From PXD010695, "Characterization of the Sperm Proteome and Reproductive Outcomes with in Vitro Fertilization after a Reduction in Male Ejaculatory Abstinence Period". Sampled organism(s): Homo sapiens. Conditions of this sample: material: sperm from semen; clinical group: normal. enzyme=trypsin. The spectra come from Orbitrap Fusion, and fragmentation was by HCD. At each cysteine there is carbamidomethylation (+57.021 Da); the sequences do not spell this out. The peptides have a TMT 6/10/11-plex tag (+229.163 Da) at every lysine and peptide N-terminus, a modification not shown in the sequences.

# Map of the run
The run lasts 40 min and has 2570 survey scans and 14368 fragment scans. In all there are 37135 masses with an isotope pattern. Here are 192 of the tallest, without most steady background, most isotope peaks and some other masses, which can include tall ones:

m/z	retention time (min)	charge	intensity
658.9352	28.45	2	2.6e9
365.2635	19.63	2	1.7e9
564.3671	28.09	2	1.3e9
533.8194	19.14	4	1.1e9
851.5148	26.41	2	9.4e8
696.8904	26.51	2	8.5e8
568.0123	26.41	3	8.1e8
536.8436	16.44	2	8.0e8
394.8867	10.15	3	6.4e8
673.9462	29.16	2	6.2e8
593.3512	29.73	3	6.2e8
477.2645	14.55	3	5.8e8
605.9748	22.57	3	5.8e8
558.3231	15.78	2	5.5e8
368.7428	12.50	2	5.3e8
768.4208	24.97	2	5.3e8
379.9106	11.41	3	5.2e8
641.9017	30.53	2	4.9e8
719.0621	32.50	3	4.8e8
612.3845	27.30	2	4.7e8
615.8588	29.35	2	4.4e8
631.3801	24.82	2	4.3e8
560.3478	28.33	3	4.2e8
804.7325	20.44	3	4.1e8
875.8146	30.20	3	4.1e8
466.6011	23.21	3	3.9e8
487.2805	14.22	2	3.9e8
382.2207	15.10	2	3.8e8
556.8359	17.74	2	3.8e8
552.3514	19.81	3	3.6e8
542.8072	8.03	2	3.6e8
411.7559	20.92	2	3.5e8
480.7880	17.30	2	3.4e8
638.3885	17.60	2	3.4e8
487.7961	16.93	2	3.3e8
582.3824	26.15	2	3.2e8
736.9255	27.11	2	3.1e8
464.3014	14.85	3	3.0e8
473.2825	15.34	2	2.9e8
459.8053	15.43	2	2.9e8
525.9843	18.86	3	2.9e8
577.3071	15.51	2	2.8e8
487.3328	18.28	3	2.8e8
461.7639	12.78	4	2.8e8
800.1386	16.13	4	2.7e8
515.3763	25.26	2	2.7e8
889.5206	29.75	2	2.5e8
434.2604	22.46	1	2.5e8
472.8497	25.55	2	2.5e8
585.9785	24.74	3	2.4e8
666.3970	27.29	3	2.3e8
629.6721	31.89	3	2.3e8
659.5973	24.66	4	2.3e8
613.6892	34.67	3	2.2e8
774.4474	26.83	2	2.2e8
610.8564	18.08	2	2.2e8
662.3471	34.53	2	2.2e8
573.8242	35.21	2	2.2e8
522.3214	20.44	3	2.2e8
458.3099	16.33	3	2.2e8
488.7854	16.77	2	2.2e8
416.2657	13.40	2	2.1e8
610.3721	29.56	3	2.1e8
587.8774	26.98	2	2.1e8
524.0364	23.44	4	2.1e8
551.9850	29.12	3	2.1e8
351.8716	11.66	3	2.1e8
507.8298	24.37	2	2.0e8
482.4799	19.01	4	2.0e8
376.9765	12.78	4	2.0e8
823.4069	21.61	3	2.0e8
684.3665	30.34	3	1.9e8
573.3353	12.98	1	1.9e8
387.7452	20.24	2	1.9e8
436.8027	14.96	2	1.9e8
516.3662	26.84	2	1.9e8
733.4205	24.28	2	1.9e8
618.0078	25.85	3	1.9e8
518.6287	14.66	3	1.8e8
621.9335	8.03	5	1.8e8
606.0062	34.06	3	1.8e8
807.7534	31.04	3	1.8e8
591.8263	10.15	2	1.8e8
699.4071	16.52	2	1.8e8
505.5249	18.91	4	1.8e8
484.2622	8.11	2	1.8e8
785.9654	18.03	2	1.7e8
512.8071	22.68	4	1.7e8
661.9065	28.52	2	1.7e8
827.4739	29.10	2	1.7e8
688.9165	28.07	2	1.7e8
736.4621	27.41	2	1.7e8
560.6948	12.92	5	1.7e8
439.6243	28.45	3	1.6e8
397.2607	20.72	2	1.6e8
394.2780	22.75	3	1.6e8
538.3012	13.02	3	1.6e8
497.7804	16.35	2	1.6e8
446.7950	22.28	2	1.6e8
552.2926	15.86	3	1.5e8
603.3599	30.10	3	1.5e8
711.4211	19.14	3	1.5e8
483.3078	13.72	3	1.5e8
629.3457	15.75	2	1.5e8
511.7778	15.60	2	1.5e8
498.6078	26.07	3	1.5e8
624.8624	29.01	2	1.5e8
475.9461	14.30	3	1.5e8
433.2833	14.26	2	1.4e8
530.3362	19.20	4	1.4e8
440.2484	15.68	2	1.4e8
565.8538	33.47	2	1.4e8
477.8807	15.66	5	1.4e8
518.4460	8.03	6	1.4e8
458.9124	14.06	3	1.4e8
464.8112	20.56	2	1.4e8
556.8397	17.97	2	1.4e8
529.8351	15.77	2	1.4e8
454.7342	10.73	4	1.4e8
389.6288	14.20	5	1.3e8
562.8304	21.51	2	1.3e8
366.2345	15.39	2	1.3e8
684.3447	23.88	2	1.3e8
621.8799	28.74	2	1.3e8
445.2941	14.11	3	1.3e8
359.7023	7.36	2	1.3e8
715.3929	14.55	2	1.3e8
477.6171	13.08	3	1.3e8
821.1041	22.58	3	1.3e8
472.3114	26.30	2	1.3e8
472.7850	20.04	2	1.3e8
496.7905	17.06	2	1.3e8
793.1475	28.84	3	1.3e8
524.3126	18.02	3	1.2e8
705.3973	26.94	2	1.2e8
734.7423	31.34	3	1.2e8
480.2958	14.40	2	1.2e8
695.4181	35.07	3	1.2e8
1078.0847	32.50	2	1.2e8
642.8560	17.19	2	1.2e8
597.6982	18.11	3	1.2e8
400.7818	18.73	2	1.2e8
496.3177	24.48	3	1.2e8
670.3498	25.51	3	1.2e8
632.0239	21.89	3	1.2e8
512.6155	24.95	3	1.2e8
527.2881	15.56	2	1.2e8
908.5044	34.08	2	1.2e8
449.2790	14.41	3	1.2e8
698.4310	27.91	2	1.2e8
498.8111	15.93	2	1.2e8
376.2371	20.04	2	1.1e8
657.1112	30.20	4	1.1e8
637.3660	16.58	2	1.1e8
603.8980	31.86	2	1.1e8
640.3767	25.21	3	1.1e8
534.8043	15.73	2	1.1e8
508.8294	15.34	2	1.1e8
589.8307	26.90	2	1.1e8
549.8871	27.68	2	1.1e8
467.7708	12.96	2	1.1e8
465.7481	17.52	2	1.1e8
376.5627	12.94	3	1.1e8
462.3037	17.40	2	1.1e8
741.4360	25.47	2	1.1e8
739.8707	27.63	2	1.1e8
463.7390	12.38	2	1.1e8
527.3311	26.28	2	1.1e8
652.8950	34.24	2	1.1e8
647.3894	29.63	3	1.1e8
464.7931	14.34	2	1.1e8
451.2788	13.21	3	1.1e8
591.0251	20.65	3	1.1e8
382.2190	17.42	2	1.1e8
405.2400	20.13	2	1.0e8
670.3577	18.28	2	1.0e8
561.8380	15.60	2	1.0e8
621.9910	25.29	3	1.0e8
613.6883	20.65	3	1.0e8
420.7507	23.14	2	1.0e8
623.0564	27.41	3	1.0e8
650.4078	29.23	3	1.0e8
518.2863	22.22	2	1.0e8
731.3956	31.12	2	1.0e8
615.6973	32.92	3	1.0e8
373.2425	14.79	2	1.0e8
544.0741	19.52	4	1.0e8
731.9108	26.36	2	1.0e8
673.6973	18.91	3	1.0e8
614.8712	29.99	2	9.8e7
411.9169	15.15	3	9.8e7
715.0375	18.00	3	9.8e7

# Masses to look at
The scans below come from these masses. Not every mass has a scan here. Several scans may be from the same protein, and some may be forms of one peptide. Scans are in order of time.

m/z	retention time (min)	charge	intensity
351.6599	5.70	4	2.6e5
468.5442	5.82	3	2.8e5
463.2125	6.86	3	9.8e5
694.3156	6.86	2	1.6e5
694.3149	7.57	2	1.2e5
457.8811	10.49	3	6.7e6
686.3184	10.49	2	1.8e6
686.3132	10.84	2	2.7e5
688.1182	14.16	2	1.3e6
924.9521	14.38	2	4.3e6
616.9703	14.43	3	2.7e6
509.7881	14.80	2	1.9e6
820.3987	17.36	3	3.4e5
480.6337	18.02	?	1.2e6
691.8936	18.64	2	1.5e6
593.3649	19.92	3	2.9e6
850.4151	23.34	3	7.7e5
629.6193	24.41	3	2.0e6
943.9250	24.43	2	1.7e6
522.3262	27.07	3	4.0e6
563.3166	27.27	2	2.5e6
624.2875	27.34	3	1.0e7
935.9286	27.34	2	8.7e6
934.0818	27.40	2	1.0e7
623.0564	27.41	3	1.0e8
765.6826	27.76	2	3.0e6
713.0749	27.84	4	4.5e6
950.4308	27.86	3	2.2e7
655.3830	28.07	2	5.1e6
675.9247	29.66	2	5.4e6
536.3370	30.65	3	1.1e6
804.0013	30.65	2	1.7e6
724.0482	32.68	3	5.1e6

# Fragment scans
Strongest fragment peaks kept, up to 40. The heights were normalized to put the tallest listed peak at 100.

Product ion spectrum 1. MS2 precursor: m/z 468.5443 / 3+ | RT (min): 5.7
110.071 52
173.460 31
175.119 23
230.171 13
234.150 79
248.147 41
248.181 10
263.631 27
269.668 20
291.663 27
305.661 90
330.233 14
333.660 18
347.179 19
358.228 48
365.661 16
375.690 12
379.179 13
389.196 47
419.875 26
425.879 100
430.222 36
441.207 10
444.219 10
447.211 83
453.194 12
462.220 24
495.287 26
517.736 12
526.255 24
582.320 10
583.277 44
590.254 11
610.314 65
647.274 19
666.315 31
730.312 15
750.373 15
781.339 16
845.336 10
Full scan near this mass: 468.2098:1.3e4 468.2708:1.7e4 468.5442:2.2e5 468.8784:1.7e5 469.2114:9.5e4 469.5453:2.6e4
Top hit: QHDM(ox)GHMM(ox)R
Conf.: 55%
Other contenders: QHDM(ox)GHM(ox)MR, probability 45%
Same sequence; the site is what is uncertain.
Source protein: Fibronectin (FN1, P02751)
Peak annotations, assuming the first:
110.071 52 imm(H)
173.460 31 unknown
175.119 23 y1
230.171 13 whole tag
234.150 79 unknown
248.147 41 b2^2
248.181 10 unknown
263.631 27 unknown
269.668 20 unknown
291.663 27 unknown
305.661 90 b3^2
330.233 14 a1
333.660 18 unknown
347.179 19 unknown
358.228 48 b1
365.661 16 unknown
375.690 12 unknown
379.179 13 b4^2
389.196 47 y3-64
419.875 26 unknown
425.879 100 unknown
430.222 36 unknown
441.207 10 unknown
444.219 10 unknown
447.211 83 precursor-64^3
453.194 12 y3
462.220 24 unknown
495.287 26 b2
517.736 12 unknown
526.255 24 y4-64
582.320 10 a3
583.277 44 y5-64
590.254 11 y4
610.314 65 b3
647.274 19 y5
666.315 31 unknown
730.312 15 y6-64
750.373 15 b5-64
781.339 16 unknown
845.336 10 y7-64

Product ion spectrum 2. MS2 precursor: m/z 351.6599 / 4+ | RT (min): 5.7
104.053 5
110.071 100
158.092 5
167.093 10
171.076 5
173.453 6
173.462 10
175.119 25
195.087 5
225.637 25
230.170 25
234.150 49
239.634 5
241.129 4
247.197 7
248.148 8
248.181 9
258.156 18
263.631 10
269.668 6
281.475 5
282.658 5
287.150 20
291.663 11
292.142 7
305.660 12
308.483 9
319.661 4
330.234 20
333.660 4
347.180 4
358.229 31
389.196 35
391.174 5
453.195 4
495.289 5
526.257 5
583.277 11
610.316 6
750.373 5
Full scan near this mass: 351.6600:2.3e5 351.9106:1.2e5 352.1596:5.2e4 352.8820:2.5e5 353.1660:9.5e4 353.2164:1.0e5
Top hit: QHDM(ox)GHM(ox)MR
Conf.: 60%
Other contenders: QHDM(ox)GHMM(ox)R, probability 35%
Same sequence; the site is what is uncertain.
Source protein: Fibronectin (FN1, P02751)
Peak annotations, assuming the first:
104.053 5 imm(M)
110.071 100 imm(H)
158.092 5 y1-17
167.093 10 GH-28 internal
171.076 5 unknown
173.453 6 unknown
173.462 10 unknown
175.119 25 y1
195.087 5 GH internal
225.637 25 unknown
230.170 25 whole tag
234.150 49 unknown
239.634 5 b2-17^2
241.129 4 unknown
247.197 7 unknown
248.148 8 b2^2
248.181 9 unknown
258.156 18 unknown
263.631 10 unknown
269.668 6 unknown
281.475 5 unknown
282.658 5 unknown
287.150 20 unknown
291.663 11 unknown
292.142 7 unknown
305.660 12 b3^2
308.483 9 unknown
319.661 4 unknown
330.234 20 a1
333.660 4 unknown
347.180 4 unknown
358.229 31 b1
389.196 35 y3-64
391.174 5 unknown
453.195 4 y3
495.289 5 b2
526.257 5 y4-64
583.277 11 y5-64
610.316 6 b3
750.373 5 b5-64

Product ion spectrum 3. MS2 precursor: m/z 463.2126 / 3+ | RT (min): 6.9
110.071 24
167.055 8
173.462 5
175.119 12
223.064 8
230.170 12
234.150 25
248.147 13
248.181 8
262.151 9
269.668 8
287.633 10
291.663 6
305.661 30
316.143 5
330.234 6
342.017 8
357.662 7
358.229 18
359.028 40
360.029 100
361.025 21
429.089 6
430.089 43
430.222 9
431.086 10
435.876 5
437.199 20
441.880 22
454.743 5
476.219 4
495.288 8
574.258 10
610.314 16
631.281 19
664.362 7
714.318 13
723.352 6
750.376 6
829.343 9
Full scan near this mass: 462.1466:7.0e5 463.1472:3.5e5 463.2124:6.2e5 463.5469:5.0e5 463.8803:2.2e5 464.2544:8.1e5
Top hit: QHDM(ox)GHMMR
Conf.: 99%
Source protein: Fibronectin (FN1, P02751)
Peak annotations:
110.071 24 imm(H)
167.055 8 unknown
173.462 5 unknown
175.119 12 y1
223.064 8 unknown
230.170 12 whole tag
234.150 25 unknown
248.147 13 b2^2
248.181 8 unknown
262.151 9 unknown
269.668 8 unknown
287.633 10 y4^2
291.663 6 unknown
305.661 30 b3^2
316.143 5 y5^2
330.234 6 a1
342.017 8 unknown
357.662 7 unknown
358.229 18 b1
359.028 40 unknown
360.029 100 unknown
361.025 21 unknown
429.089 6 unknown
430.089 43 unknown
430.222 9 unknown
431.086 10 unknown
435.876 5 unknown
437.199 20 y3
441.880 22 precursor-64^3
454.743 5 unknown
476.219 4 b6^2
495.288 8 b2
574.258 10 y4
610.314 16 b3
631.281 19 y5
664.362 7 unknown
714.318 13 y6-64
723.352 6 unknown
750.376 6 b5-64
829.343 9 y7-64

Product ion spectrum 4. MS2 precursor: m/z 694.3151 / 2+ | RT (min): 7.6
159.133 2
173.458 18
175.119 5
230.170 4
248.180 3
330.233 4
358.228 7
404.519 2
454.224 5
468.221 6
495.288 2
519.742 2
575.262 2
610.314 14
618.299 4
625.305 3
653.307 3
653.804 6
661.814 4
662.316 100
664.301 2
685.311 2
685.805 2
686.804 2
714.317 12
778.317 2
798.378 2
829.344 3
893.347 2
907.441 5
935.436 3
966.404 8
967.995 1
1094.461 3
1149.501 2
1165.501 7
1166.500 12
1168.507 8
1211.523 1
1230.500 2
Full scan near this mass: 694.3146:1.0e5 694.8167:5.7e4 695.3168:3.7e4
The same neutral mass as scan 3, in a different charge state. A modification may sit on another residue here, which would move the fragments between the two sites. Shared peaks include that scan's b1, b2, b3 and y1.
Top hit: QHDMGHM(ox)MR
Conf.: 55%
Other contenders: QHDMGHMM(ox)R, probability 40%
Same sequence; the site is what is uncertain.
Source protein: Fibronectin (FN1, P02751)
Peak annotations, assuming the first:
159.133 2 unknown
173.458 18 unknown
175.119 5 y1
230.170 4 whole tag
248.180 3 unknown
330.233 4 a1
358.228 7 b1
404.519 2 unknown
454.224 5 unknown
468.221 6 b6^2
495.288 2 b2
519.742 2 unknown
575.262 2 unknown
610.314 14 b3
618.299 4 unknown
625.305 3 unknown
653.307 3 unknown
653.804 6 unknown
661.814 4 unknown
662.316 100 precursor-64^2
664.301 2 unknown
685.311 2 precursor-18^2
685.805 2 precursor-17^2
686.804 2 unknown
714.317 12 y6-64
778.317 2 y6
798.378 2 b5
829.344 3 y7-64
893.347 2 y7
907.441 5 a6
935.436 3 b6
966.404 8 y8-64
967.995 1 unknown
1094.461 3 unknown
1149.501 2 unknown
1165.501 7 unknown
1166.500 12 unknown
1168.507 8 unknown
1211.523 1 unknown
1230.500 2 unknown

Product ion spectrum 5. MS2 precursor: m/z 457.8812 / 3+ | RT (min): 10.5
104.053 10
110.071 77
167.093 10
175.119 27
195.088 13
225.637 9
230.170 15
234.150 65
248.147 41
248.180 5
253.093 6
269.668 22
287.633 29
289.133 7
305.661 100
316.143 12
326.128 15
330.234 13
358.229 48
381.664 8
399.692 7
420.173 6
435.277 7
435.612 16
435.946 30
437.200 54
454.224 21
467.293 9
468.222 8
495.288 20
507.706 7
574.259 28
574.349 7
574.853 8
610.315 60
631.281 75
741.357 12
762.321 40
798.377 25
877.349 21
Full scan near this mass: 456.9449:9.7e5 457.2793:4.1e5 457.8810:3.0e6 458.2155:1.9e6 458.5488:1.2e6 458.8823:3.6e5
Compared with scan 3, this peptide measures about 15.99 Da lighter. Shared peaks include scan 3's b3, b3^2, y1, y3, y4, y4^2, y5 and y5^2. Moved by the same mass, divided by the ion's charge: that scan's b6^2 to 468.222.
Top hit: QHDMGHMMR
Conf.: 99%
Source protein: Fibronectin (FN1, P02751)
Peak annotations:
104.053 10 imm(M)
110.071 77 imm(H)
167.093 10 GH-28 internal
175.119 27 y1
195.088 13 GH internal
225.637 9 unknown
230.170 15 whole tag
234.150 65 unknown
248.147 41 b2^2
248.180 5 unknown
253.093 6 HD internal
269.668 22 unknown
287.633 29 y4^2
289.133 7 y2-17
305.661 100 b3^2
316.143 12 y5^2
326.128 15 MGH internal
330.234 13 a1
358.229 48 b1
381.664 8 y6^2
399.692 7 b5^2
420.173 6 y3-17
435.277 7 unknown
435.612 16 unknown
435.946 30 unknown
437.200 54 y3
454.224 21 unknown
467.293 9 a2
468.222 8 b6^2
495.288 20 b2
507.706 7 y8^2
574.259 28 y4
574.349 7 unknown
574.853 8 unknown
610.315 60 b3
631.281 75 y5
741.357 12 b4
762.321 40 y6
798.377 25 b5
877.349 21 y7

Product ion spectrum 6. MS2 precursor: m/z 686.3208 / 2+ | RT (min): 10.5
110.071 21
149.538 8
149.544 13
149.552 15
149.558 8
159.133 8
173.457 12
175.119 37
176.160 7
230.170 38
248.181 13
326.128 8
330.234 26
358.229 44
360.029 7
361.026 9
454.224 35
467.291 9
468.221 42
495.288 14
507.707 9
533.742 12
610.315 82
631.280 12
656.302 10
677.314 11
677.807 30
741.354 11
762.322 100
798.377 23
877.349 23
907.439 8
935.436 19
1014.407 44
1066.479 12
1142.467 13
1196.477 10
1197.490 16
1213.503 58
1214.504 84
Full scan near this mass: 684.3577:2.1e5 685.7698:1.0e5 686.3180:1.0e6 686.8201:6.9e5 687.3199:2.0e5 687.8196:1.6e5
The same neutral mass as scan 5, in a different charge state and at about the same time. The peaks in common include that scan's b4, b5, b6^2, y1, y5, y6, y7 and y8^2.
Top hit: QHDMGHMMR
Conf.: 99%
Source protein: Fibronectin (FN1, P02751)
Peak annotations:
110.071 21 imm(H)
149.538 8 unknown
149.544 13 unknown
149.552 15 unknown
149.558 8 unknown
159.133 8 unknown
173.457 12 unknown
175.119 37 y1
176.160 7 unknown
230.170 38 whole tag
248.181 13 unknown
326.128 8 MGH internal
330.234 26 a1
358.229 44 b1
360.029 7 unknown
361.026 9 unknown
454.224 35 unknown
467.291 9 a2
468.221 42 b6^2
495.288 14 b2
507.707 9 y8^2
533.742 12 b7^2
610.315 82 b3
631.280 12 y5
656.302 10 unknown
677.314 11 precursor-18^2
677.807 30 precursor-17^2
741.354 11 b4
762.322 100 y6
798.377 23 b5
877.349 23 y7
907.439 8 a6
935.436 19 b6
1014.407 44 y8
1066.479 12 b7
1142.467 13 unknown
1196.477 10 unknown
1197.490 16 unknown
1213.503 58 unknown
1214.504 84 unknown

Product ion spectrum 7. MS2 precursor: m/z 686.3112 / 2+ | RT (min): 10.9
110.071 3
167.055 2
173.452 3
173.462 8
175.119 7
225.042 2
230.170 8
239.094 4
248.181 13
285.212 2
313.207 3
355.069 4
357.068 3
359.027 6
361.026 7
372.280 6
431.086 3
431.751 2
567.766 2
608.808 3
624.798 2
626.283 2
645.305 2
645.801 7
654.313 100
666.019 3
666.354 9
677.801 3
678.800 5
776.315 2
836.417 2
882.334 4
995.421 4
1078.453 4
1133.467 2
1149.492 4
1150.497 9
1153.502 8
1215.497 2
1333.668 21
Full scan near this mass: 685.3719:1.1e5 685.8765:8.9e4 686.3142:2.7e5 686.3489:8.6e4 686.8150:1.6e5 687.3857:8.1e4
Top hit: M(ox)IYCSHCR
Conf.: 90%
Source protein: Glypican-4 (GPC4, O75487)
Peak annotations:
110.071 3 imm(H)
167.055 2 unknown
173.452 3 unknown
173.462 8 unknown
175.119 7 y1
225.042 2 unknown
230.170 8 whole tag
239.094 4 unknown
248.181 13 unknown
285.212 2 unknown
313.207 3 unknown
355.069 4 unknown
357.068 3 unknown
359.027 6 unknown
361.026 7 unknown
372.280 6 unknown
431.086 3 unknown
431.751 2 unknown
567.766 2 unknown
608.808 3 unknown
624.798 2 unknown
626.283 2 unknown
645.305 2 unknown
645.801 7 unknown
654.313 100 precursor-64^2
666.019 3 unknown
666.354 9 unknown
677.801 3 precursor-17^2
678.800 5 unknown
776.315 2 unknown
836.417 2 b5-64
882.334 4 y6
995.421 4 y7
1078.453 4 unknown
1133.467 2 unknown
1149.492 4 unknown
1150.497 9 unknown
1153.502 8 unknown
1215.497 2 unknown
1333.668 21 unknown

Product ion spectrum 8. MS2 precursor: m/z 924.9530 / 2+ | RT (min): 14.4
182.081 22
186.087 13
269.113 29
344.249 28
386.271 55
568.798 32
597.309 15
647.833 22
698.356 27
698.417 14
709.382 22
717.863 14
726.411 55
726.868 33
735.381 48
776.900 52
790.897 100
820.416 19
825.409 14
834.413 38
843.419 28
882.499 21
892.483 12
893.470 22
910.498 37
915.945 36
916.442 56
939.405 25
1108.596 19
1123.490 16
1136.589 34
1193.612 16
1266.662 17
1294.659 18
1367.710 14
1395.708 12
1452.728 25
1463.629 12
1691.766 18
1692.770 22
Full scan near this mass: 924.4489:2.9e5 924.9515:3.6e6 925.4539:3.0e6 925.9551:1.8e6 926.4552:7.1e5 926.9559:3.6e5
Top hit: RPGGEPSPEGTTGQSY
Conf.: 99%
Source protein: Fibronectin (FN1, P02751)
Peak annotations:
182.081 22 y1
186.087 13 GQ internal
269.113 29 y2
344.249 28 unknown
386.271 55 b1
568.798 32 b9^2
597.309 15 b10^2
647.833 22 b11^2
698.356 27 b12^2
698.417 14 a5
709.382 22 b5-17
717.863 14 b13-18^2
726.411 55 b5
726.868 33 b13^2
735.381 48 unknown
776.900 52 unknown
790.897 100 b14^2
820.416 19 unknown
825.409 14 b15-18^2
834.413 38 b15^2
843.419 28 unknown
882.499 21 a7
892.483 12 b7-18
893.470 22 b7-17
910.498 37 b7
915.945 36 precursor-18^2
916.442 56 precursor-17^2
939.405 25 y9
1108.596 19 a9
1123.490 16 y11
1136.589 34 b9
1193.612 16 b10
1266.662 17 a11
1294.659 18 b11
1367.710 14 a12
1395.708 12 b12
1452.728 25 b13
1463.629 12 y15
1691.766 18 unknown
1692.770 22 unknown

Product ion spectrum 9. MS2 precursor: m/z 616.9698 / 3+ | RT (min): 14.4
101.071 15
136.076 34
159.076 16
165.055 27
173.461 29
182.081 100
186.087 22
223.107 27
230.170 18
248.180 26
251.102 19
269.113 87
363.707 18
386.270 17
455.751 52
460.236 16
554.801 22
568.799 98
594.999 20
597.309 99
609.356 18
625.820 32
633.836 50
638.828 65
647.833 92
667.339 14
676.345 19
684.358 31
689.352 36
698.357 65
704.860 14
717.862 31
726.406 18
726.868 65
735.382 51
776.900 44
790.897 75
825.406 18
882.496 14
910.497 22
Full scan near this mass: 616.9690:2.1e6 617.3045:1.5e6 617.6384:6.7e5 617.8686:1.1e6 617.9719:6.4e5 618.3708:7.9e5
The same neutral mass as scan 8, at another charge and at about the same time. Shared peaks include that scan's b9^2, b10^2, b11^2, b12^2, b13^2, b14^2, y1 and y2.
Top hit: RPGGEPSPEGTTGQSY
Conf.: 99%
Source protein: Fibronectin (FN1, P02751)
Peak annotations:
101.071 15 imm(Q)
136.076 34 imm(Y)
159.076 16 GT internal
165.055 27 unknown
173.461 29 unknown
182.081 100 y1
186.087 22 GQ internal
223.107 27 unknown
230.170 18 whole tag
248.180 26 unknown
251.102 19 y2-18
269.113 87 y2
363.707 18 b5^2
386.270 17 b1
455.751 52 b7^2
460.236 16 unknown
554.801 22 unknown
568.799 98 b9^2
594.999 20 unknown
597.309 99 b10^2
609.356 18 unknown
625.820 32 unknown
633.836 50 unknown
638.828 65 b11-18^2
647.833 92 b11^2
667.339 14 unknown
676.345 19 unknown
684.358 31 unknown
689.352 36 b12-18^2
698.357 65 b12^2
704.860 14 unknown
717.862 31 b13-18^2
726.406 18 b5
726.868 65 b13^2
735.382 51 unknown
776.900 44 unknown
790.897 75 b14^2
825.406 18 b15-18^2
882.496 14 a7
910.497 22 b7

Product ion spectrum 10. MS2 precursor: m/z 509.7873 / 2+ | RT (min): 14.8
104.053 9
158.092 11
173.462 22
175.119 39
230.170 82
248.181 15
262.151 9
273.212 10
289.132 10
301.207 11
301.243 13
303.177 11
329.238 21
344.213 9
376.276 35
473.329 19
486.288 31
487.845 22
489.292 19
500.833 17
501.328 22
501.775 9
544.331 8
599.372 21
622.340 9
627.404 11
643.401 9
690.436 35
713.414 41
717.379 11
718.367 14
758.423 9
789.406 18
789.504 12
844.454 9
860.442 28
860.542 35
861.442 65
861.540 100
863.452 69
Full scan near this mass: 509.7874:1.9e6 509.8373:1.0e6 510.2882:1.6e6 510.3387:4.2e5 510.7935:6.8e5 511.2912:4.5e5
Top hit: AGQLNMR
Conf.: 98%
Source protein: Proton-coupled zinc antiporter SLC30A1 (SLC30A1, Q9Y6M5)
Peak annotations:
104.053 9 imm(M)
158.092 11 y1-17
173.462 22 unknown
175.119 39 y1
230.170 82 whole tag
248.181 15 unknown
262.151 9 unknown
273.212 10 a1
289.132 10 y2-17
301.207 11 b1
301.243 13 unknown
303.177 11 unknown
329.238 21 unknown
344.213 9 unknown
376.276 35 unknown
473.329 19 unknown
486.288 31 b3
487.845 22 unknown
489.292 19 unknown
500.833 17 unknown
501.328 22 unknown
501.775 9 unknown
544.331 8 unknown
599.372 21 b4
622.340 9 unknown
627.404 11 unknown
643.401 9 unknown
690.436 35 unknown
713.414 41 b5
717.379 11 unknown
718.367 14 y6
758.423 9 unknown
789.406 18 unknown
789.504 12 unknown
844.454 9 b6
860.442 28 unknown
860.542 35 unknown
861.442 65 unknown
861.540 100 unknown
863.452 69 unknown

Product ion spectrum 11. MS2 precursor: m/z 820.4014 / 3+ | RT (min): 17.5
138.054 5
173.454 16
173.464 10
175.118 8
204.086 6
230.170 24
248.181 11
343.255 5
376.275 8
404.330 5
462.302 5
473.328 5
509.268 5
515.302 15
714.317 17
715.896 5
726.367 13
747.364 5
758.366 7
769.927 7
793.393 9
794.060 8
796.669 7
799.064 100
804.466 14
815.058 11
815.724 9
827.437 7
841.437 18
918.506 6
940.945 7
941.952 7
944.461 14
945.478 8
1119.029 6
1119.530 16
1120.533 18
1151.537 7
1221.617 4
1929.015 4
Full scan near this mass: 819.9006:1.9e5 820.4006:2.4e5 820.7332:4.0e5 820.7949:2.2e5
Top hit: IGDQWDKQHDM(ox)GHMMR
Conf.: 35%
Other contenders: IGDQWDKQHDMGHMM(ox)R, probability 30%; IGDQWDKQHDMGHM(ox)MR, probability 25%
Same sequence; the site is what is uncertain.
Source protein: Fibronectin (FN1, P02751)
Peak annotations, assuming the first:
138.054 5 unknown
173.454 16 unknown
173.464 10 unknown
175.118 8 y1
204.086 6 unknown
230.170 24 whole tag
248.181 11 unknown
343.255 5 b1
376.275 8 unknown
404.330 5 unknown
462.302 5 unknown
473.328 5 unknown
509.268 5 unknown
515.302 15 b3
714.317 17 y6-64
715.896 5 unknown
726.367 13 y10-64^2
747.364 5 unknown
758.366 7 y10^2
769.927 7 unknown
793.393 9 unknown
794.060 8 unknown
796.669 7 unknown
799.064 100 precursor-64^3
804.466 14 unknown
815.058 11 unknown
815.724 9 unknown
827.437 7 unknown
841.437 18 b10^2
918.506 6 unknown
940.945 7 unknown
941.952 7 unknown
944.461 14 b6
945.478 8 unknown
1119.029 6 unknown
1119.530 16 unknown
1120.533 18 unknown
1151.537 7 unknown
1221.617 4 unknown
1929.015 4 unknown

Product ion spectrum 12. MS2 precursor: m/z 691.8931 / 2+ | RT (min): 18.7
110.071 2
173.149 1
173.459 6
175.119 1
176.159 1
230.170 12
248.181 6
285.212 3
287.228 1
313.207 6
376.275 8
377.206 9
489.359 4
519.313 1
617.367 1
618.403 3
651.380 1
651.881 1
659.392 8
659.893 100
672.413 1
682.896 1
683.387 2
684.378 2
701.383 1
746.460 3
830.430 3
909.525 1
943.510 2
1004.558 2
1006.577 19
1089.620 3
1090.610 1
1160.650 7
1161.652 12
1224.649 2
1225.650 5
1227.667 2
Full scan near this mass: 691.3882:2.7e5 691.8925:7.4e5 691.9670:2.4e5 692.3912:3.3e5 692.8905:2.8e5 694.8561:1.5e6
Top hit: M(ox)PYQEIK
Conf.: 99%
Source protein: Protein diaphanous homolog 1 (DIAPH1, O60610)
Peak annotations:
110.071 2 unknown
173.149 1 unknown
173.459 6 unknown
175.119 1 unknown
176.159 1 unknown
230.170 12 whole tag
248.181 6 unknown
285.212 3 unknown
287.228 1 unknown
313.207 6 unknown
376.275 8 y1
377.206 9 b1
489.359 4 y2
519.313 1 unknown
617.367 1 unknown
618.403 3 y3
651.380 1 unknown
651.881 1 unknown
659.392 8 unknown
659.893 100 precursor-64^2
672.413 1 unknown
682.896 1 unknown
683.387 2 unknown
684.378 2 unknown
701.383 1 b4-64
746.460 3 y4
830.430 3 b5-64
909.525 1 y5
943.510 2 b6-64
1004.558 2 unknown
1006.577 19 y6
1089.620 3 unknown
1090.610 1 unknown
1160.650 7 unknown
1161.652 12 unknown
1224.649 2 unknown
1225.650 5 unknown
1227.667 2 unknown

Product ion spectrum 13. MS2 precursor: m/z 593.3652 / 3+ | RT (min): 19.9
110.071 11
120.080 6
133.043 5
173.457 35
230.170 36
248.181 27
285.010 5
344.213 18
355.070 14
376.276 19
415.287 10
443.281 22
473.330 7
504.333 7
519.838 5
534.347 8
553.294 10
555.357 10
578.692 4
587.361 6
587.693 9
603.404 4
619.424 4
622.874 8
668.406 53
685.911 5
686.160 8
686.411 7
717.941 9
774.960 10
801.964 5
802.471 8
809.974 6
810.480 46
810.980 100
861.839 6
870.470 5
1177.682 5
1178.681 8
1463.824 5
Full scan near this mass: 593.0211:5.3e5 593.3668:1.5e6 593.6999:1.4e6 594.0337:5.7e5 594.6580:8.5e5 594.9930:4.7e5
Top hit: NVPEAFKGTK
Conf.: 99%
Source protein: WW domain-binding protein 2 (WBP2, Q969T9)
Peak annotations:
110.071 11 unknown
120.080 6 imm(F)
133.043 5 unknown
173.457 35 unknown
230.170 36 whole tag
248.181 27 unknown
285.010 5 unknown
344.213 18 b1
355.070 14 unknown
376.276 19 y1
415.287 10 a2
443.281 22 b2
473.330 7 unknown
504.333 7 unknown
519.838 5 y5^2
534.347 8 y3
553.294 10 unknown
555.357 10 y6^2
578.692 4 unknown
587.361 6 precursor-18^3
587.693 9 precursor-17^3
603.404 4 unknown
619.424 4 unknown
622.874 8 b7^2
668.406 53 y8^2
685.911 5 unknown
686.160 8 unknown
686.411 7 unknown
717.941 9 y9^2
774.960 10 unknown
801.964 5 unknown
802.471 8 PEAFK internal
809.974 6 unknown
810.480 46 unknown
810.980 100 unknown
861.839 6 unknown
870.470 5 unknown
1177.682 5 unknown
1178.681 8 unknown
1463.824 5 unknown

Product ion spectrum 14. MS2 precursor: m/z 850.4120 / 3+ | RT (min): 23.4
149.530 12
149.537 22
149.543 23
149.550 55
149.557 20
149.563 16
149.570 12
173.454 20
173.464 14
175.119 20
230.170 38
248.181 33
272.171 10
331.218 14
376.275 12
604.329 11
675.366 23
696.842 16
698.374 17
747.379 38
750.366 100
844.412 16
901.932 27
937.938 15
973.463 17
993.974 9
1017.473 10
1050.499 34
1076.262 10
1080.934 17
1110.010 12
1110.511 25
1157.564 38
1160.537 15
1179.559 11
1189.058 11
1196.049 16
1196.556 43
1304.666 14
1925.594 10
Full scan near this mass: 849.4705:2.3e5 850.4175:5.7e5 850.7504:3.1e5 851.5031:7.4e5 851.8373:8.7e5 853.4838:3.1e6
Top hit: TWSAPYDGERPSPEPSPFGSR
Conf.: 90%
Source protein: FHF complex subunit HOOK-interacting protein 1B (FHIP1B, Q8N612)
Peak annotations:
149.530 12 unknown
149.537 22 unknown
149.543 23 unknown
149.550 55 unknown
149.557 20 unknown
149.563 16 unknown
149.570 12 unknown
173.454 20 unknown
173.464 14 unknown
175.119 20 y1
230.170 38 whole tag
248.181 33 unknown
272.171 10 unknown
331.218 14 b1
376.275 12 unknown
604.329 11 b3
675.366 23 b4
696.842 16 b10^2
698.374 17 unknown
747.379 38 y7
750.366 100 y14^2
844.412 16 precursor-18^3
901.932 27 b14^2
937.938 15 y17^2
973.463 17 unknown
993.974 9 b16^2
1017.473 10 unknown
1050.499 34 unknown
1076.262 10 unknown
1080.934 17 unknown
1110.010 12 y20^2
1110.511 25 y20^2 iso1
1157.564 38 y11
1160.537 15 unknown
1179.559 11 unknown
1189.058 11 unknown
1196.049 16 unknown
1196.556 43 unknown
1304.666 14 unknown
1925.594 10 unknown

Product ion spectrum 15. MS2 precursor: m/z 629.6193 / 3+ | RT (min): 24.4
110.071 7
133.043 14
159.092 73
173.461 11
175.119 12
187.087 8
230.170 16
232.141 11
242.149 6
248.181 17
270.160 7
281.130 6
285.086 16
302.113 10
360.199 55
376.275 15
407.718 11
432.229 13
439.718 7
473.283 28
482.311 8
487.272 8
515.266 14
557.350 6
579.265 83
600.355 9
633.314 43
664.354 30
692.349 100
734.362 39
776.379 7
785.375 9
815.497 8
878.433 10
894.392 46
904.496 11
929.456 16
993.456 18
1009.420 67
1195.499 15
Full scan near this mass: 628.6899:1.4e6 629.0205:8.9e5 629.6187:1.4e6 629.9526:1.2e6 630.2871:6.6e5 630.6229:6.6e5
Top hit: DSM(ox)IWDCTCIGAGR
Conf.: 99%
Source protein: Fibronectin (FN1, P02751)
Peak annotations:
110.071 7 unknown
133.043 14 imm(C(cam))
159.092 73 imm(W)
173.461 11 unknown
175.119 12 y1
187.087 8 unknown
230.170 16 whole tag
232.141 11 y2
242.149 6 IGA internal
248.181 17 unknown
270.160 7 unknown
281.130 6 unknown
285.086 16 unknown
302.113 10 WD internal
360.199 55 y4
376.275 15 unknown
407.718 11 unknown
432.229 13 b2
439.718 7 unknown
473.283 28 y5
482.311 8 unknown
487.272 8 unknown
515.266 14 b3-64
557.350 6 unknown
579.265 83 b3
600.355 9 unknown
633.314 43 y6
664.354 30 a4
692.349 100 b4
734.362 39 y7
776.379 7 unknown
785.375 9 unknown
815.497 8 unknown
878.433 10 b5
894.392 46 y8
904.496 11 unknown
929.456 16 b6-64
993.456 18 b6
1009.420 67 y9
1195.499 15 y10

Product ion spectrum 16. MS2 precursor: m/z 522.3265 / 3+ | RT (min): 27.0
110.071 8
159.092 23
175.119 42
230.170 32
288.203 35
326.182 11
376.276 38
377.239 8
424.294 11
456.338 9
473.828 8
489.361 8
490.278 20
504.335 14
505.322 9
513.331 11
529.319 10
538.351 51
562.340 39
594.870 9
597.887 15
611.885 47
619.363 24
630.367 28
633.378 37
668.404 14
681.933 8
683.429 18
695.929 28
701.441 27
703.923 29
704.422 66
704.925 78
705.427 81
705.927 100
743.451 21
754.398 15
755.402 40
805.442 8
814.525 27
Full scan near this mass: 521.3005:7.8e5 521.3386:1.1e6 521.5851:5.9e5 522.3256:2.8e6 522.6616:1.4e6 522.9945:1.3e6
Top hit: FLKVEFPAR
Conf.: 99%
Source protein: Alpha-mannosidase 2C1 (MAN2C1, Q9NTJ4)
Peak annotations:
110.071 8 unknown
159.092 23 unknown
175.119 42 y1
230.170 32 whole tag
288.203 35 unknown
326.182 11 y3-17
376.276 38 unknown
377.239 8 b1
424.294 11 b3^2
456.338 9 unknown
473.828 8 b4^2
489.361 8 unknown
490.278 20 y4
504.335 14 unknown
505.322 9 unknown
513.331 11 unknown
529.319 10 y7-18^2
538.351 51 b5^2
562.340 39 unknown
594.870 9 y8^2
597.887 15 unknown
611.885 47 b6^2
619.363 24 unknown
630.367 28 unknown
633.378 37 unknown
668.404 14 unknown
681.933 8 unknown
683.429 18 unknown
695.929 28 b8^2
701.441 27 unknown
703.923 29 unknown
704.422 66 unknown
704.925 78 unknown
705.427 81 unknown
705.927 100 unknown
743.451 21 unknown
754.398 15 unknown
755.402 40 unknown
805.442 8 unknown
814.525 27 unknown

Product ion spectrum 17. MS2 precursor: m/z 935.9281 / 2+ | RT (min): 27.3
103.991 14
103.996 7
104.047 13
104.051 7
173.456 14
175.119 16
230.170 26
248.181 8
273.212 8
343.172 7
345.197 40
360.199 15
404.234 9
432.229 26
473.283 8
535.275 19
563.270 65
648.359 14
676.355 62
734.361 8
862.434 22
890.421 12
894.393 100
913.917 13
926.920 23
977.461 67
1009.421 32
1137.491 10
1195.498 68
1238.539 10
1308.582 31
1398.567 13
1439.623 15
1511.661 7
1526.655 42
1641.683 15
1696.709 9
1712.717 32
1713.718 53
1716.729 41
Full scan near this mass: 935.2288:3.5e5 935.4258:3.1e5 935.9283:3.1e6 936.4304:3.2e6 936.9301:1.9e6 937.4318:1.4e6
Against scan 15, this peptide measures about 15.99 Da lighter. Shared peaks include that scan's b2, y1, y4, y5, y7, y8, y9 and y10. Moved by the same mass: that scan's b3 to 563.270, b4 to 676.355, b5 to 862.434, b6 to 977.461.
Top hit: DSMIWDCTCIGAGR
Conf.: 99%
Source protein: Fibronectin (FN1, P02751)
Peak annotations:
103.991 14 unknown
103.996 7 unknown
104.047 13 unknown
104.051 7 imm(M)
173.456 14 unknown
175.119 16 y1
230.170 26 whole tag
248.181 8 unknown
273.212 8 unknown
343.172 7 y4-17
345.197 40 b1
360.199 15 y4
404.234 9 a2
432.229 26 b2
473.283 8 y5
535.275 19 a3
563.270 65 b3
648.359 14 a4
676.355 62 b4
734.361 8 y7
862.434 22 b5
890.421 12 unknown
894.393 100 y8
913.917 13 unknown
926.920 23 precursor-18^2
977.461 67 b6
1009.421 32 y9
1137.491 10 b7
1195.498 68 y10
1238.539 10 b8
1308.582 31 y11
1398.567 13 b9
1439.623 15 y12
1511.661 7 b10
1526.655 42 y13
1641.683 15 unknown
1696.709 9 unknown
1712.717 32 unknown
1713.718 53 unknown
1716.729 41 unknown

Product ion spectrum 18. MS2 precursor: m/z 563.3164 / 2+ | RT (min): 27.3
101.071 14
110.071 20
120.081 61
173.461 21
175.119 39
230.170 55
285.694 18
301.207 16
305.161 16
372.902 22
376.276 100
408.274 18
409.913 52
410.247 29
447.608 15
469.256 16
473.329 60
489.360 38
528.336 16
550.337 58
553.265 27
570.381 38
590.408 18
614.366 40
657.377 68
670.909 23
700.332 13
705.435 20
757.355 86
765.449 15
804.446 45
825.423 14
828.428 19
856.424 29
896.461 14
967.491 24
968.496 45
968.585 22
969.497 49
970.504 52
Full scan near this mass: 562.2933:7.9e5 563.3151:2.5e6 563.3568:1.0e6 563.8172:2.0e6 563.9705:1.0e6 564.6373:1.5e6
Top hit: AINEFFR
Conf.: 98%
Source protein: Microfibrillar-associated protein 3-like (MFAP3L, O75121) (or a close relative)
Peak annotations:
101.071 14 unknown
110.071 20 unknown
120.081 61 imm(F)
173.461 21 unknown
175.119 39 y1
230.170 55 whole tag
285.694 18 unknown
301.207 16 b1
305.161 16 y2-17
372.902 22 unknown
376.276 100 unknown
408.274 18 unknown
409.913 52 unknown
410.247 29 unknown
447.608 15 unknown
469.256 16 y3
473.329 60 unknown
489.360 38 unknown
528.336 16 b3
550.337 58 unknown
553.265 27 unknown
570.381 38 unknown
590.408 18 unknown
614.366 40 unknown
657.377 68 b4
670.909 23 unknown
700.332 13 unknown
705.435 20 unknown
757.355 86 unknown
765.449 15 unknown
804.446 45 b5
825.423 14 y6
828.428 19 unknown
856.424 29 unknown
896.461 14 unknown
967.491 24 unknown
968.496 45 unknown
968.585 22 unknown
969.497 49 unknown
970.504 52 unknown
Apparently also in the isolation window: YCFGVEDTLK, charge 3, m/z 563.97; its peaks: y1 (376.276), y2 (489.360), b2 (553.265), y3 (590.408), b3 (700.332), y4 (705.435), b4 (757.355), b5 (856.424)

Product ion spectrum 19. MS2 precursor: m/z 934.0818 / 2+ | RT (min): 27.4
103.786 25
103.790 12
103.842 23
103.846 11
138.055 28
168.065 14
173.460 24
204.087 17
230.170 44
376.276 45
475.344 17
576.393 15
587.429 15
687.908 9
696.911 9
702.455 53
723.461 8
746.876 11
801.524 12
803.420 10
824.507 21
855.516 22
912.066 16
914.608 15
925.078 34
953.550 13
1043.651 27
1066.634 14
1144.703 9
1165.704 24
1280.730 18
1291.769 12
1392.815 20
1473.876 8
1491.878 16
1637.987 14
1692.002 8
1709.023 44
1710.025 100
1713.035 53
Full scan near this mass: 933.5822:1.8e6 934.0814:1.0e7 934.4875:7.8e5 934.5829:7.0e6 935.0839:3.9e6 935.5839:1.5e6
Top hit: KDVLETFTVK
Conf.: 99%
Source protein: CD9 antigen (CD9, P21926)
Peak annotations:
103.786 25 unknown
103.790 12 unknown
103.842 23 unknown
103.846 11 unknown
138.055 28 unknown
168.065 14 unknown
173.460 24 unknown
204.087 17 unknown
230.170 44 whole tag
376.276 45 y1
475.344 17 y2
576.393 15 y3
587.429 15 b1
687.908 9 b8-18^2
696.911 9 b8^2
702.455 53 b2
723.461 8 y4
746.876 11 unknown
801.524 12 b3
803.420 10 unknown
824.507 21 y5
855.516 22 unknown
912.066 16 unknown
914.608 15 b4
925.078 34 precursor-18^2
953.550 13 y6
1043.651 27 b5
1066.634 14 y7
1144.703 9 b6
1165.704 24 y8
1280.730 18 y9
1291.769 12 b7
1392.815 20 b8
1473.876 8 b9-18
1491.878 16 b9
1637.987 14 unknown
1692.002 8 unknown
1709.023 44 unknown
1710.025 100 unknown
1713.035 53 unknown

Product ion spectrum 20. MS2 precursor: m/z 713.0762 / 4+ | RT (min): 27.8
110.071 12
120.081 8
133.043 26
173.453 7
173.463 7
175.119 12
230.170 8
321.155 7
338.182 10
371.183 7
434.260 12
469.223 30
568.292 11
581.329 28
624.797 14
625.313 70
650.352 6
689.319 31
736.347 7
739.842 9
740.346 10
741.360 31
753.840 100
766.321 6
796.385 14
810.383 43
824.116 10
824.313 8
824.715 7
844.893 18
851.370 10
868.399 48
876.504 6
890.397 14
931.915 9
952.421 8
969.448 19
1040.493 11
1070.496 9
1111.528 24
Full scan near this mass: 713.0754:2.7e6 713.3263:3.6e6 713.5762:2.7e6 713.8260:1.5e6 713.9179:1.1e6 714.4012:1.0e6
Top hit: FGFCPMAAHEEICTTNEGVMYR
Conf.: 99%
Source protein: Fibronectin (FN1, P02751)
Peak annotations:
110.071 12 imm(H)
120.081 8 imm(F)
133.043 26 imm(C(cam))
173.453 7 unknown
173.463 7 unknown
175.119 12 y1
230.170 8 whole tag
321.155 7 y2-17
338.182 10 y2
371.183 7 unknown
434.260 12 b2
469.223 30 y3
568.292 11 y4
581.329 28 b3
624.797 14 b9^2
625.313 70 y5
650.352 6 unknown
689.319 31 b10^2
736.347 7 y6-18
739.842 9 unknown
740.346 10 unknown
741.360 31 b4
753.840 100 b11^2
766.321 6 unknown
796.385 14 unknown
810.383 43 b12^2
824.116 10 unknown
824.313 8 unknown
824.715 7 unknown
844.893 18 unknown
851.370 10 y7-17
868.399 48 y7
876.504 6 unknown
890.397 14 b13^2
931.915 9 b14-18^2
952.421 8 y8-17
969.448 19 b6
1040.493 11 b7
1070.496 9 y9
1111.528 24 b8

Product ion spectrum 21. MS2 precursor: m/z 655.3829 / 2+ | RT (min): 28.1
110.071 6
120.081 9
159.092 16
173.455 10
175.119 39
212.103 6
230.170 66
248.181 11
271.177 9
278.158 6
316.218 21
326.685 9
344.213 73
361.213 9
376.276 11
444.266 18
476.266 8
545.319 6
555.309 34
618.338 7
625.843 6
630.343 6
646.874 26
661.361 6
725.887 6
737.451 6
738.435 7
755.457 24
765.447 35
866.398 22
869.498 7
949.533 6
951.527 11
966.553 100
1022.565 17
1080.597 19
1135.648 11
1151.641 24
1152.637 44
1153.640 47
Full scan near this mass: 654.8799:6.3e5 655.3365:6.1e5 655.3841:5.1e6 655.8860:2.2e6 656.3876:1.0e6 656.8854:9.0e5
Top hit: NPNPLWALR
Conf.: 99%
Source protein: Ankyrin repeat and EF-hand domain-containing protein 1 (ANKEF1, Q9NU02)
Peak annotations:
110.071 6 unknown
120.081 9 unknown
159.092 16 imm(W)
173.455 10 unknown
175.119 39 y1
212.103 6 PN internal
230.170 66 whole tag
248.181 11 unknown
271.177 9 y2-17
278.158 6 unknown
316.218 21 a1
326.685 9 unknown
344.213 73 b1
361.213 9 unknown
376.276 11 unknown
444.266 18 unknown
476.266 8 unknown
545.319 6 y4
555.309 34 b3
618.338 7 unknown
625.843 6 unknown
630.343 6 unknown
646.874 26 precursor-17^2
661.361 6 unknown
725.887 6 unknown
737.451 6 a5
738.435 7 y6-17
755.457 24 y6
765.447 35 b5
866.398 22 unknown
869.498 7 y7
949.533 6 y8-17
951.527 11 b6
966.553 100 y8
1022.565 17 b7
1080.597 19 unknown
1135.648 11 b8
1151.641 24 unknown
1152.637 44 unknown
1153.640 47 unknown

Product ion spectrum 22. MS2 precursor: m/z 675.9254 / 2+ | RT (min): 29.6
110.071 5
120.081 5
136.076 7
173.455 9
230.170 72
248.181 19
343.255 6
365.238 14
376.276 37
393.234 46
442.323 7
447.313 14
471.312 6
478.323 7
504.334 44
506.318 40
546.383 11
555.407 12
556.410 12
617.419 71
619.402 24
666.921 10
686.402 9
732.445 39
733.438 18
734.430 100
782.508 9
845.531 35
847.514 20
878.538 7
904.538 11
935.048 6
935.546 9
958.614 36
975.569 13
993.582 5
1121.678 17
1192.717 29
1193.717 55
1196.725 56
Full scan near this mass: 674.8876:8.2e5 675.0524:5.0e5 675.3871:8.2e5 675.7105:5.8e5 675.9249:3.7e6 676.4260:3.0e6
Top hit: YLLDIGAK
Conf.: 99%
Source protein: Ankyrin repeat and EF-hand domain-containing protein 1 (ANKEF1, Q9NU02)
Peak annotations:
110.071 5 unknown
120.081 5 unknown
136.076 7 imm(Y)
173.455 9 unknown
230.170 72 whole tag
248.181 19 unknown
343.255 6 unknown
365.238 14 a1
376.276 37 y1
393.234 46 b1
442.323 7 unknown
447.313 14 y2
471.312 6 unknown
478.323 7 a2
504.334 44 y3
506.318 40 b2
546.383 11 unknown
555.407 12 unknown
556.410 12 unknown
617.419 71 y4
619.402 24 b3
666.921 10 precursor-18^2
686.402 9 unknown
732.445 39 y5
733.438 18 unknown
734.430 100 b4
782.508 9 unknown
845.531 35 y6
847.514 20 b5
878.538 7 unknown
904.538 11 b6
935.048 6 unknown
935.546 9 unknown
958.614 36 y7
975.569 13 b7
993.582 5 unknown
1121.678 17 unknown
1192.717 29 unknown
1193.717 55 unknown
1196.725 56 unknown

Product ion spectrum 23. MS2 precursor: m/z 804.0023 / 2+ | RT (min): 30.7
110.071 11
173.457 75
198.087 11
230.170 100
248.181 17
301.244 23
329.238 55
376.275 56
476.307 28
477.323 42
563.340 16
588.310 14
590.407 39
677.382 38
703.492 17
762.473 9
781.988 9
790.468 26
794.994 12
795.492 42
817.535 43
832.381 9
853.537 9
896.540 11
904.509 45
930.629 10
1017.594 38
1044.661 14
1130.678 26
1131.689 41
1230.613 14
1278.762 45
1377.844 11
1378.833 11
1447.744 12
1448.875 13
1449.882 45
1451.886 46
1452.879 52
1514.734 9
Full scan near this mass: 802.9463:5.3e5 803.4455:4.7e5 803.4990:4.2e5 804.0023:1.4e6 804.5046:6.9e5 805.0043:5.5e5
Top hit: VFSNINIITK
Conf.: 99%
Source protein: Ankyrin repeat and EF-hand domain-containing protein 1 (ANKEF1, Q9NU02)
Peak annotations:
110.071 11 unknown
173.457 75 unknown
198.087 11 unknown
230.170 100 whole tag
248.181 17 unknown
301.244 23 a1
329.238 55 b1
376.275 56 y1
476.307 28 b2
477.323 42 y2
563.340 16 b3
588.310 14 unknown
590.407 39 y3
677.382 38 b4
703.492 17 y4
762.473 9 a5
781.988 9 unknown
790.468 26 b5
794.994 12 precursor-18^2
795.492 42 precursor-17^2
817.535 43 y5
832.381 9 unknown
853.537 9 unknown
896.540 11 unknown
904.509 45 b6
930.629 10 unknown
1017.594 38 b7
1044.661 14 y7
1130.678 26 b8
1131.689 41 y8
1230.613 14 unknown
1278.762 45 y9
1377.844 11 unknown
1378.833 11 unknown
1447.744 12 unknown
1448.875 13 unknown
1449.882 45 unknown
1451.886 46 unknown
1452.879 52 unknown
1514.734 9 unknown

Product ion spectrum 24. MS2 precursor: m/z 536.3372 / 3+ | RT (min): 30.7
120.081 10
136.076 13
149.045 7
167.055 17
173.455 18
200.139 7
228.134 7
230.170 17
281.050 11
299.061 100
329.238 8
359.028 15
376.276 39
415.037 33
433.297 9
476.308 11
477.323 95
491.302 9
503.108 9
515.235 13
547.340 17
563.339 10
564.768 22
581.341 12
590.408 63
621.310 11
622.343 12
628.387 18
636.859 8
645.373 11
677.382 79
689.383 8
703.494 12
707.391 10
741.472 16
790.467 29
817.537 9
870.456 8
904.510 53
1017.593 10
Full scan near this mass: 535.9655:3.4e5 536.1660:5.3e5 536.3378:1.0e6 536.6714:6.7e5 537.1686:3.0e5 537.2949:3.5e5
Same neutral mass as scan 23, in a different charge state and at about the same time. The peaks in common include scan 23's b5, b6, b7, y1, y2, y3, y4 and y5.
Top hit: VFSNINIITK
Conf.: 99%
Source protein: Ankyrin repeat and EF-hand domain-containing protein 1 (ANKEF1, Q9NU02)
Peak annotations:
120.081 10 imm(F)
136.076 13 unknown
149.045 7 unknown
167.055 17 unknown
173.455 18 unknown
200.139 7 NI-28 internal
228.134 7 NI internal
230.170 17 whole tag
281.050 11 unknown
299.061 100 unknown
329.238 8 b1
359.028 15 unknown
376.276 39 y1
415.037 33 unknown
433.297 9 unknown
476.308 11 b2
477.323 95 y2
491.302 9 unknown
503.108 9 unknown
515.235 13 unknown
547.340 17 unknown
563.339 10 b3
564.768 22 unknown
581.341 12 unknown
590.408 63 y3
621.310 11 unknown
622.343 12 unknown
628.387 18 unknown
636.859 8 unknown
645.373 11 unknown
677.382 79 b4
689.383 8 unknown
703.494 12 y4
707.391 10 unknown
741.472 16 unknown
790.467 29 b5
817.537 9 y5
870.456 8 unknown
904.510 53 b6
1017.593 10 b7

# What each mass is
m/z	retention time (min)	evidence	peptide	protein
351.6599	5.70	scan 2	QHDM(ox)GHM(ox)MR (site uncertain)	FN1
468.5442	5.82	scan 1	QHDM(ox)GHMM(ox)R (site uncertain)	FN1
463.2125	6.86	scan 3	QHDM(ox)GHMMR	FN1
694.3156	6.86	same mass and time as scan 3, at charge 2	QHDM(ox)GHMMR	FN1
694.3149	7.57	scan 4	QHDMGHM(ox)MR (site uncertain)	FN1
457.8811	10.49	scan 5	QHDMGHMMR	FN1
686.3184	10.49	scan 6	QHDMGHMMR	FN1
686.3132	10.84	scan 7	M(ox)IYCSHCR	GPC4
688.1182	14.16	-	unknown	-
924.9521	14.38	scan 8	RPGGEPSPEGTTGQSY	FN1
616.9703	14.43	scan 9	RPGGEPSPEGTTGQSY	FN1
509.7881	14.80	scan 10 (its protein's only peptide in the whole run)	AGQLNMR	SLC30A1 (rests on one peptide)
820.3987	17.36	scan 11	IGDQWDKQHDM(ox)GHMMR (site uncertain)	FN1
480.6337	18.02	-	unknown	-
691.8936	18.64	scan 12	M(ox)PYQEIK	DIAPH1
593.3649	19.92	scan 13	NVPEAFKGTK	WBP2
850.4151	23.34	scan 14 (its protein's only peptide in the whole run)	TWSAPYDGERPSPEPSPFGSR	FHIP1B (rests on one peptide)
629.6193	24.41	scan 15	DSM(ox)IWDCTCIGAGR	FN1
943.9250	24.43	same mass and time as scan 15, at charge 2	DSM(ox)IWDCTCIGAGR	FN1
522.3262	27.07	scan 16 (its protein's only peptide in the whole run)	FLKVEFPAR	MAN2C1 (rests on one peptide)
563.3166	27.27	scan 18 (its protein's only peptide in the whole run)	AINEFFR	MFAP3L (or a close relative) (rests on one peptide)
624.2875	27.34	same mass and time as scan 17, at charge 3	DSMIWDCTCIGAGR	FN1
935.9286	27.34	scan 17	DSMIWDCTCIGAGR	FN1
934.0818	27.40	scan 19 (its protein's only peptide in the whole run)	KDVLETFTVK	CD9 (rests on one peptide)
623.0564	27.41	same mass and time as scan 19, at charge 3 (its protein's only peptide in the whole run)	KDVLETFTVK	CD9 (rests on one peptide)
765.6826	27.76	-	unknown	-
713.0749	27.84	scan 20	FGFCPMAAHEEICTTNEGVMYR	FN1
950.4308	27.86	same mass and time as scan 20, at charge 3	FGFCPMAAHEEICTTNEGVMYR	FN1
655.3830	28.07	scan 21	NPNPLWALR	ANKEF1
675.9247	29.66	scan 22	YLLDIGAK	ANKEF1
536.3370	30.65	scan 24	VFSNINIITK	ANKEF1
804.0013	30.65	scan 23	VFSNINIITK	ANKEF1
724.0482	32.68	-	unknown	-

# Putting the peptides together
- Scans 1, 2, 3, 4, 5, 6, 8, 9, 11, 15, 17 and 20: 5 peptides of Fibronectin (FN1, P02751). These scans cover residues 117-130, 458-495 and 2426-2441 of its 2477 residues.
- Scans 21, 22, 23 and 24: 3 peptides of Ankyrin repeat and EF-hand domain-containing protein 1 (ANKEF1, Q9NU02). These scans cover residues 320-328, 492-501 and 609-616 of its 776 residues.